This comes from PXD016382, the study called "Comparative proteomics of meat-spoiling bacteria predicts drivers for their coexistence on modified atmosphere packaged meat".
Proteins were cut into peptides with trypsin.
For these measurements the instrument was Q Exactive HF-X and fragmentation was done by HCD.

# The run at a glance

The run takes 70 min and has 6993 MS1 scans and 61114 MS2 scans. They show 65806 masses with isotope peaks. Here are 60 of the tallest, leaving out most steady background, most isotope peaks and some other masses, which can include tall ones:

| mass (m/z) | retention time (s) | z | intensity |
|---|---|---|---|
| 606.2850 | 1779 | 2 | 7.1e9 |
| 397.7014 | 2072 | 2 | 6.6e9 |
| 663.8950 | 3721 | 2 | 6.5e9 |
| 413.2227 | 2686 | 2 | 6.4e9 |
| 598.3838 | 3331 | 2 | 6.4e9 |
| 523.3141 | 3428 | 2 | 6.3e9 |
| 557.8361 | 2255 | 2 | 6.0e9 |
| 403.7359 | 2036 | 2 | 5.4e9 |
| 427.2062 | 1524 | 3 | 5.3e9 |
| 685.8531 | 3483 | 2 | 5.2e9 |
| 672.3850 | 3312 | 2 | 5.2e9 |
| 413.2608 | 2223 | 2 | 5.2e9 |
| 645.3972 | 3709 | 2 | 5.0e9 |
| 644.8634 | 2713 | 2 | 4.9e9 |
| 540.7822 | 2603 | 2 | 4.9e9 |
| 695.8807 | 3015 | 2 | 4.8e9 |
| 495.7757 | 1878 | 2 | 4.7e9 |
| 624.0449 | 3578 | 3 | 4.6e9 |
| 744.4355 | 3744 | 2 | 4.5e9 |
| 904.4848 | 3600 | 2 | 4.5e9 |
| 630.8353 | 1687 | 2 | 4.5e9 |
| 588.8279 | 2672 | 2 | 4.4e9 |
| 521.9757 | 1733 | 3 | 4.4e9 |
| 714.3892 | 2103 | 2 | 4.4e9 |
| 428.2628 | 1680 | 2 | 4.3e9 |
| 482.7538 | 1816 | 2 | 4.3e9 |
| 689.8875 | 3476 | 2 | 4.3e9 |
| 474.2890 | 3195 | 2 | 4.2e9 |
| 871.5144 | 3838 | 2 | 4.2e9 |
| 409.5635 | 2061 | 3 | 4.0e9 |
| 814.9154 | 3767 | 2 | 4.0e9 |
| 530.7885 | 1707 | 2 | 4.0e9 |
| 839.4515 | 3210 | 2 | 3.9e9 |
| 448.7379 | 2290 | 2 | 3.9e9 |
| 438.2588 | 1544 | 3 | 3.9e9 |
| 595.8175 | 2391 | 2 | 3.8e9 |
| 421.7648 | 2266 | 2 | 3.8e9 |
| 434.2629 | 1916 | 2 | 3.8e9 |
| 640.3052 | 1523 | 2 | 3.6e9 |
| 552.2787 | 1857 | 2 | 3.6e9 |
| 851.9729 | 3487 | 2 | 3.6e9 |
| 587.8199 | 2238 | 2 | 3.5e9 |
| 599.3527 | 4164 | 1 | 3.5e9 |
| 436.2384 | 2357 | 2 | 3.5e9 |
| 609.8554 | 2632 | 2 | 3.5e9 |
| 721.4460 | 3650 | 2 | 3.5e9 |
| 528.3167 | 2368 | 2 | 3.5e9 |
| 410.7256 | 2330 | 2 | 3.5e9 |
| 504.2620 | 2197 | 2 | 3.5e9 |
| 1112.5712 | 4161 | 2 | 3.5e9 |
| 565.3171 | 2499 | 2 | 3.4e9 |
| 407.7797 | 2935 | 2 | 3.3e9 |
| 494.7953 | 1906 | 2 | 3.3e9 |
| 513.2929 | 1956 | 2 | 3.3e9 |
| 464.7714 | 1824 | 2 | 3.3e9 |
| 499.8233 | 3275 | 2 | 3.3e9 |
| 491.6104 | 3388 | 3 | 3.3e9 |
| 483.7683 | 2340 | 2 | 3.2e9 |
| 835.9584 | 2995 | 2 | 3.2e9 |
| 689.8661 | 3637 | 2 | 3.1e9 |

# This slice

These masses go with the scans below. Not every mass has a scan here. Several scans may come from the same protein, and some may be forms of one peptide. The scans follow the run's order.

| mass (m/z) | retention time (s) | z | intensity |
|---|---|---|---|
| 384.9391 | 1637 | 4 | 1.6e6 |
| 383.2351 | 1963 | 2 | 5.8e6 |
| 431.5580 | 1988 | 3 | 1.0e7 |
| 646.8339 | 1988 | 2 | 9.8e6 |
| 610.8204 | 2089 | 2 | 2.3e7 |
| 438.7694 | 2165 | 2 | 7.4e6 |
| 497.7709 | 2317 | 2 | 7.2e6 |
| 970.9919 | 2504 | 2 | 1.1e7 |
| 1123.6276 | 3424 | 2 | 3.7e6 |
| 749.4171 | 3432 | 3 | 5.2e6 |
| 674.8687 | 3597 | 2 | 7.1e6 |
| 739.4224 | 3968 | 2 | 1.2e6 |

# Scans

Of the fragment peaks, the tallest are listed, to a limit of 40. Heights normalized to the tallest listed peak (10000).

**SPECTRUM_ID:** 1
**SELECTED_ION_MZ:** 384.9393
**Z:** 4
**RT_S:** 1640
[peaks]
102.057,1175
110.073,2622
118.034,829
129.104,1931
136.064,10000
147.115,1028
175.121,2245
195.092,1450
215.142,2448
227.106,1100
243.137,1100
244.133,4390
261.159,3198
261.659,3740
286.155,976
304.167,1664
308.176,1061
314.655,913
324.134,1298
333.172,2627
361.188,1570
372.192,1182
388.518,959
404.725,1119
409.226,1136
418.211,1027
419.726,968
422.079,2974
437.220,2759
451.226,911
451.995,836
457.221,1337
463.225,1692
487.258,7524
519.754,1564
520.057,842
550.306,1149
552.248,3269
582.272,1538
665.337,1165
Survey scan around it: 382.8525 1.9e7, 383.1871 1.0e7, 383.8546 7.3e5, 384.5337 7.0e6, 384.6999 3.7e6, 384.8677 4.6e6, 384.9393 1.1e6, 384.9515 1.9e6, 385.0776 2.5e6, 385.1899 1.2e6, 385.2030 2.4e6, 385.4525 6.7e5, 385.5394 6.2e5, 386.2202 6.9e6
ID: no reliable match

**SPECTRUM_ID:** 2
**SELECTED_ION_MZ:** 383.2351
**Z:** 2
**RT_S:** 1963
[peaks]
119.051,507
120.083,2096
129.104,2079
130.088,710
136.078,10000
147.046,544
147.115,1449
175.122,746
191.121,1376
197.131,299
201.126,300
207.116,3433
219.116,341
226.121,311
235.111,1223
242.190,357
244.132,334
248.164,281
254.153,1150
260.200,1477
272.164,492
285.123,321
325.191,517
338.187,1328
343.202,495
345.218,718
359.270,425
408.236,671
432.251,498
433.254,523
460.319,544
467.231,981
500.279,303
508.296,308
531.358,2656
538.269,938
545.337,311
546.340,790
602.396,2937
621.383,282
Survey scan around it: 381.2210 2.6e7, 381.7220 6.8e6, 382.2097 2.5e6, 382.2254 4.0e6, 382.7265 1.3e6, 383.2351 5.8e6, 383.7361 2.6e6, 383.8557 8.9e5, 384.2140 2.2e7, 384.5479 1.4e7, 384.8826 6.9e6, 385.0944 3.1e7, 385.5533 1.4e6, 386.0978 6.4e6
ID: YAATVLK, 0.99
Explained peaks: y1-H2O at 129.104, y1-NH3 at 130.088, Y immonium at 136.078, y1 at 147.115, int. TV at 201.126, a2 at 207.116, int. AAT-H2O at 226.121, b2 at 235.111, y2-H2O at 242.190, int. AAT at 244.132, int. ATV-H2O at 254.153, y2 at 260.200, int. ATV at 272.164, int. AATV at 343.202, y3 at 359.270, y4 at 460.319, y5 at 531.358, y6 at 602.396

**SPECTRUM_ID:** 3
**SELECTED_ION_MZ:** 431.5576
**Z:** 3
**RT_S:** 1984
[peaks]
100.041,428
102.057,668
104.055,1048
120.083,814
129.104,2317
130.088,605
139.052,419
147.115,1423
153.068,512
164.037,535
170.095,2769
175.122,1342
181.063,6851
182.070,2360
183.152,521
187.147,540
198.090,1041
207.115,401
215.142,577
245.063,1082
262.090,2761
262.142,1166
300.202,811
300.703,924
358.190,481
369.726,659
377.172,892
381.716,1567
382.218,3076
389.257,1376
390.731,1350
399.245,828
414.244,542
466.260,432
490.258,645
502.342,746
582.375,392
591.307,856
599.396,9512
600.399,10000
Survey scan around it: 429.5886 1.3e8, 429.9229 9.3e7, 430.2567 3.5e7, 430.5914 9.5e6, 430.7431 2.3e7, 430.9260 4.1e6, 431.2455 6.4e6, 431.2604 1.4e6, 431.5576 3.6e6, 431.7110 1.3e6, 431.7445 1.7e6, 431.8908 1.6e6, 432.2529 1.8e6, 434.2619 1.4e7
ID: IKAEEMTIDDK, 0.90
Explained peaks: E immonium at 102.057, M immonium at 104.055, y1-H2O at 129.104, y1-NH3 at 130.088, y1 at 147.115, y2 at 262.142, y3 at 377.172, y4 at 490.258, y5 at 591.307

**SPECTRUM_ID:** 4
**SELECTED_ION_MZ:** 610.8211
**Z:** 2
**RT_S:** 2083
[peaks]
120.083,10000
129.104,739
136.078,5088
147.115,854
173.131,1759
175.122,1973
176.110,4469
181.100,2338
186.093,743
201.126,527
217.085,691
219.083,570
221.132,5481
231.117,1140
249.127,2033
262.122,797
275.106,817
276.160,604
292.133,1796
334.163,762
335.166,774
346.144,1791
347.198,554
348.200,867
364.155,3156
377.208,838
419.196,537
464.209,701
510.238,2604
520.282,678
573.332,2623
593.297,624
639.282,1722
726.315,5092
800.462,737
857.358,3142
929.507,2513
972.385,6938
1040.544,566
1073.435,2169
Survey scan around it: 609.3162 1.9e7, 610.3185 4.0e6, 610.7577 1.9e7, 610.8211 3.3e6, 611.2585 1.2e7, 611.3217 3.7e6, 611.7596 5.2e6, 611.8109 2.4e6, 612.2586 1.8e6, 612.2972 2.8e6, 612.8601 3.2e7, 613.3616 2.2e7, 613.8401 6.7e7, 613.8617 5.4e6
ID: YQENLPVTEK, 0.99
Explained peaks: y1-H2O at 129.104, Y immonium at 136.078, y1 at 147.115, b2-NH3 at 275.106, y2 at 276.160, b2 at 292.133, y3 at 377.208, y9-H2O(2+) at 520.282, y5 at 573.332, y7 at 800.462, y8 at 929.507, y9-NH3 at 1040.544
Further peaks fit a co-eluting peptide: FTDMSEGYDR, 2+, precursor 610.76. Ions: y1 at 175.122, b2 at 249.127, b3 at 364.155, y4 at 510.238, y5 at 639.282, y6 at 726.315, y7 at 857.358, y8 at 972.385, y9 at 1073.435

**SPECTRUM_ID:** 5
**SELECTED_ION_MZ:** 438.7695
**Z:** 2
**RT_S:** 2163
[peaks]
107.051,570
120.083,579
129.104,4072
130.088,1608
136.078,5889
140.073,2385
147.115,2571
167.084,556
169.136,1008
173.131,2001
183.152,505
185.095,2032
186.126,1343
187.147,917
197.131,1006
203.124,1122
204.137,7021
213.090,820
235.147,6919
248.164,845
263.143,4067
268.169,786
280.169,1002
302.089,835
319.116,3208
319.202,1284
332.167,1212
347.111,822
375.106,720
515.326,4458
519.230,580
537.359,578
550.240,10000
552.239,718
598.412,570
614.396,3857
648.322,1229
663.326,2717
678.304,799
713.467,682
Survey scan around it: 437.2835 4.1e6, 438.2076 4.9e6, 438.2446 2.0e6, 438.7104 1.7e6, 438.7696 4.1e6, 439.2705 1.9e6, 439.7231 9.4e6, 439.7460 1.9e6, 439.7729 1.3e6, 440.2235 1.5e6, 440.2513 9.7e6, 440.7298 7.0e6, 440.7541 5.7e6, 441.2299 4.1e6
ID: YVVPVATK, 0.99
Explained peaks: y1-H2O at 129.104, y1-NH3 at 130.088, Y immonium at 136.078, y1 at 147.115, a2 at 235.147, y2 at 248.164, b2 at 263.143, int. PVA at 268.169, y3 at 319.202, y5 at 515.326, y6 at 614.396, y7 at 713.467

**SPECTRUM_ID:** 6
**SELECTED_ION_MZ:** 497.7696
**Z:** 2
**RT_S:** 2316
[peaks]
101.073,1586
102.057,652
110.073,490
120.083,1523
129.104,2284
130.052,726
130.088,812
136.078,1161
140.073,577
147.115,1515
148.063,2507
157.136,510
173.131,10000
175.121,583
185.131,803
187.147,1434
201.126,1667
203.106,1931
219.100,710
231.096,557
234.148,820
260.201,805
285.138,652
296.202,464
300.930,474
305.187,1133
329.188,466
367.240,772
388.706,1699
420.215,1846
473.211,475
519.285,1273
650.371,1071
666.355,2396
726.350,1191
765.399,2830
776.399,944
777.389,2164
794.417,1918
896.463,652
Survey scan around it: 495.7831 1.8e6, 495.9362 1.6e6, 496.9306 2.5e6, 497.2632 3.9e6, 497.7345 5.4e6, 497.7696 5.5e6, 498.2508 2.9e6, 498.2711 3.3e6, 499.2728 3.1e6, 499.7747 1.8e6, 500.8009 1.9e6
ID: SIQFVDASK, 0.99
Explained peaks: Q immonium at 101.073, F immonium at 120.083, y1-H2O at 129.104, y1-NH3 at 130.088, y1 at 147.115, a2 at 173.131, b2 at 201.126, y2 at 234.148, y3 at 305.187, b3 at 329.188, y7-H2O(2+) at 388.706, y4 at 420.215, y5 at 519.285, y6 at 666.355, y7-H2O at 776.399, y7-NH3 at 777.389, y7 at 794.417

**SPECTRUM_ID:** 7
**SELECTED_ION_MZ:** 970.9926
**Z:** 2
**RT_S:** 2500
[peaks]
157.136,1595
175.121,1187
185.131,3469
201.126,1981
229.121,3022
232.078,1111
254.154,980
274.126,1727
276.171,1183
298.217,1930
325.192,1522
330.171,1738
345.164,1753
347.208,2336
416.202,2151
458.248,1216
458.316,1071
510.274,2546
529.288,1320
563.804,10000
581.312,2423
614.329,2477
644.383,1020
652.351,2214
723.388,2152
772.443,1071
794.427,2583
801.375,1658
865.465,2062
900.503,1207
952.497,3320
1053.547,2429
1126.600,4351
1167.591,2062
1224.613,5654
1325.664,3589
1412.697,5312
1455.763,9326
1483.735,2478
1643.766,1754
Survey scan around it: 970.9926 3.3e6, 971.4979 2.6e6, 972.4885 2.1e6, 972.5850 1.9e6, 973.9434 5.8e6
ID: AIIC[+57.0215]ASTGNTSAAAAAYATR, 0.99
Explained peaks: a2 at 157.136, y1 at 175.121, b2 at 185.131, int. C[+57.0215]A at 232.078, int. IC[+57.0215] at 274.126, y2 at 276.171, b3 at 298.217, int. IC[+57.0215]A at 345.164, y3 at 347.208, b4 at 458.248, y4 at 510.274, b5 at 529.288, y5 at 581.312, y6 at 652.351, y7 at 723.388, y8 at 794.427, y9 at 865.465, y10 at 952.497, y11 at 1053.547, y12 at 1167.591, y13 at 1224.613, y14 at 1325.664, y15 at 1412.697, y16 at 1483.735, y17 at 1643.766

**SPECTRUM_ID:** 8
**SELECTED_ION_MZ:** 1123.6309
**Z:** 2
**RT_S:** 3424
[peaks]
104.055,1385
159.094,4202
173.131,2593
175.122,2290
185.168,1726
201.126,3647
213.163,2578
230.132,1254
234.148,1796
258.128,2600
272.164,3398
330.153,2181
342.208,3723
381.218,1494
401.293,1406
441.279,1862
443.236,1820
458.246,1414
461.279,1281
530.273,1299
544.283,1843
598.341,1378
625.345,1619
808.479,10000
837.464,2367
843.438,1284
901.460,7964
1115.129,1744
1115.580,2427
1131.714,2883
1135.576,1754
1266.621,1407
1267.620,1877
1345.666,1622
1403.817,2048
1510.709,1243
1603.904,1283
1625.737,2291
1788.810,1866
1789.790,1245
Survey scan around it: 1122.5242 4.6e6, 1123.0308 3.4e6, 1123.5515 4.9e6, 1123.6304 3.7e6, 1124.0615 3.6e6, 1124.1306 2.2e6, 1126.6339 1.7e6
ID: TPMISLAEGNTPLIPLHNLSK, 0.90
Explained peaks: M immonium at 104.055, y2 at 234.148, int. SLA at 272.164, b3 at 330.153, b4 at 443.236, y4 at 461.279, b5 at 530.273, y5 at 598.341, b6-H2O at 625.345, y7 at 808.479, b8 at 843.438, precursor-NH3(2+) at 1115.129, y10 at 1131.714, y13 at 1403.817, y15 at 1603.904

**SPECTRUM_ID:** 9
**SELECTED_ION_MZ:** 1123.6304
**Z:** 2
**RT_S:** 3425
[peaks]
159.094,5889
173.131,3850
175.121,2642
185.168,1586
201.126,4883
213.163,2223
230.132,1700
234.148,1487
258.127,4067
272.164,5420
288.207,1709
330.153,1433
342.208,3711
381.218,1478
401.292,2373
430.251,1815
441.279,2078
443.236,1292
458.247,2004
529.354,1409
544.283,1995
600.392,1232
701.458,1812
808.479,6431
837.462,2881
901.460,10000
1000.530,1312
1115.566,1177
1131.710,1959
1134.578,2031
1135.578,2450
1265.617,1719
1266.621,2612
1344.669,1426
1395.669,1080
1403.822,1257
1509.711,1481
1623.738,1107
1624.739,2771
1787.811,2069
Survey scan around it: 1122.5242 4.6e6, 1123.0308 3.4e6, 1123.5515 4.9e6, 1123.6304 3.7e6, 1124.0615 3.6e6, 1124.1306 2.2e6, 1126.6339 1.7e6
Same precursor as scan 8 and at about the same time. Shared peaks include that scan's b3, b4, y2, y7, y10 and y13.
ID: TPMISLAEGNTPLIPLHNLSK, 0.90
Explained peaks: y2 at 234.148, b3 at 330.153, b4 at 443.236, y7 at 808.479, b11 at 1115.566, y10 at 1131.710, y13 at 1403.822

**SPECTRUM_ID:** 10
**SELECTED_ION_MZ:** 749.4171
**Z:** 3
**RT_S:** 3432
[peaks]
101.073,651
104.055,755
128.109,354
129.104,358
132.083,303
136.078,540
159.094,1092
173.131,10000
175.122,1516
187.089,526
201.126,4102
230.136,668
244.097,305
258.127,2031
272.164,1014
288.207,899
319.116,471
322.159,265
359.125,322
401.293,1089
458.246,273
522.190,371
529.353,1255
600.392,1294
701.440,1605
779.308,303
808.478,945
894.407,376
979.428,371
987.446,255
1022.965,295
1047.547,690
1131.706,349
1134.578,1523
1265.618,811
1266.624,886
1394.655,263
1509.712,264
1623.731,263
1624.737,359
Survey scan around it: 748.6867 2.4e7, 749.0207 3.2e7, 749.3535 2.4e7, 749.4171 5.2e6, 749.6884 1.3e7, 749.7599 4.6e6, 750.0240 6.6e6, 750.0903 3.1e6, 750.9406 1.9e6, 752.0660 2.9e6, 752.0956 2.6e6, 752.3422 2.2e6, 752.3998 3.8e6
ID: TPMISLAEGNTPLIPLHNLSK, 0.60
Explained peaks: M immonium at 104.055, y7 at 808.478, y10 at 1131.706

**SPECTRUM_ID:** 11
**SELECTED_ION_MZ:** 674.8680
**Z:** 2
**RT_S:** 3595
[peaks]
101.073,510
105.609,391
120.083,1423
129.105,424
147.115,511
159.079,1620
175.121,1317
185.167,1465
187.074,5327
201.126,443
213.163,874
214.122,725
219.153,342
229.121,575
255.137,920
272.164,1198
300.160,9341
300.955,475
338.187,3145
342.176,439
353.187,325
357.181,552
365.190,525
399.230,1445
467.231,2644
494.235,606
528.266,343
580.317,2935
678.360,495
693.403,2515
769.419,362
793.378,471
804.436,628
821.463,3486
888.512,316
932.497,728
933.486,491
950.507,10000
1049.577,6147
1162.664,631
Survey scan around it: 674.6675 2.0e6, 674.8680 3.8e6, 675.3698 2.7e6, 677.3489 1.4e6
ID: DALVEQLLEYR, 0.99
Explained peaks: Q immonium at 101.073, a2 at 159.079, y1 at 175.121, int. LV-CO at 185.167, b2 at 187.074, int. VE-CO at 201.126, int. LV at 213.163, int. VE at 229.121, a3 at 272.164, b3 at 300.160, y2 at 338.187, int. VEQ at 357.181, b4 at 399.230, y3 at 467.231, y4 at 580.317, y5 at 693.403, b7 at 769.419, y6-NH3 at 804.436, y6 at 821.463, y7-H2O at 932.497, y7-NH3 at 933.486, y7 at 950.507, y8 at 1049.577, y9 at 1162.664

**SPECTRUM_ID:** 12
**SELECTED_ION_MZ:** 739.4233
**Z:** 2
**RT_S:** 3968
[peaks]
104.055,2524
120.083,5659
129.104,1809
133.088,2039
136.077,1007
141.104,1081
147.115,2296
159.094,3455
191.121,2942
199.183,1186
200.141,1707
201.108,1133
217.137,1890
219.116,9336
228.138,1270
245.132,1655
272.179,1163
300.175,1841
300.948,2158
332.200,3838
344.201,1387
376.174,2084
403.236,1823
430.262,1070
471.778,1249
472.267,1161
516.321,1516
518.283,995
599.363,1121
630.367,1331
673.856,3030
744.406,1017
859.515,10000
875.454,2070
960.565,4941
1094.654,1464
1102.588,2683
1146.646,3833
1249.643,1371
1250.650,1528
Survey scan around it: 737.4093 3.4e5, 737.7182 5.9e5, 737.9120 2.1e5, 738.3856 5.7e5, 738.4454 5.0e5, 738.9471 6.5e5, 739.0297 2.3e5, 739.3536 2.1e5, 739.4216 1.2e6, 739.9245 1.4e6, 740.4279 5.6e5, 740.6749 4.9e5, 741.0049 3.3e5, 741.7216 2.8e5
ID: FAIWTPFVLAANK, 0.99
Explained peaks: F immonium at 120.083, y1-H2O at 129.104, y1 at 147.115, W immonium at 159.094, a2 at 191.121, int. PF-CO at 217.137, b2 at 219.116, int. PF at 245.132, int. IW-CO at 272.179, int. IW at 300.175, b3 at 332.200, int. PFV at 344.201, y4 at 403.236, y8(2+) at 430.262, y9-H2O(2+) at 471.778, y9-NH3(2+) at 472.267, y5 at 516.321, b4 at 518.283, int. PFVLAA at 599.363, y11(2+) at 630.367, y8 at 859.515, y9 at 960.565, b10 at 1146.646

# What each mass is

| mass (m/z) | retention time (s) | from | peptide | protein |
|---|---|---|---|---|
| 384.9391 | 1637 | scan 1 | unassigned | - |
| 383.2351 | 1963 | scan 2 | YAATVLK | scpA |
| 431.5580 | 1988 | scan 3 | IKAEEMTIDDK | scpA |
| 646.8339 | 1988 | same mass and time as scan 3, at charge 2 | IKAEEMTIDDK | scpA |
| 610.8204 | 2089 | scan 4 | YQENLPVTEK | Threonine synthase (A0A7Z8G589) |
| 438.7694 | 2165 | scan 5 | YVVPVATK | Permease IIC component (A0A2R7ZYT5) |
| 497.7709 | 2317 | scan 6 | SIQFVDASK | Methyltransferase type 12 (A0A7Z8D0P6) |
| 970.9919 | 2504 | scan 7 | AIIC[+57.0215]ASTGNTSAAAAAYATR | Threonine synthase (A0A7Z8G589) |
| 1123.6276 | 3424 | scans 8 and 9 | TPMISLAEGNTPLIPLHNLSK | Threonine synthase (A0A7Z8G589) |
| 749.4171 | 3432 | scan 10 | TPMISLAEGNTPLIPLHNLSK (uncertain) | Threonine synthase (A0A7Z8G589), if the peptide is right |
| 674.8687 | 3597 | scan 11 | DALVEQLLEYR | scpA |
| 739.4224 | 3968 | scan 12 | FAIWTPFVLAANK | Permease IIC component (A0A2R7ZYT5) |

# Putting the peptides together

- Scans 2, 3 and 11: 3 peptides of Segregation and condensation protein A (scpA, A0A2R8A0G0). These scans cover residues 98-108, 112-118 and 175-185 of its 260 residues.
- Scans 4, 7, 8 and 9: 3 peptides of Threonine synthase (CKN69_07980, A0A7Z8G589). These scans cover residues 9-39 and 77-96 of its 352 residues. Scan 10 may belong here too.
- Scans 5 and 12: 2 peptides of Permease IIC component (CKN69_01850, A0A2R7ZYT5). These scans cover residues 11-18 and 443-455 of its 465 residues.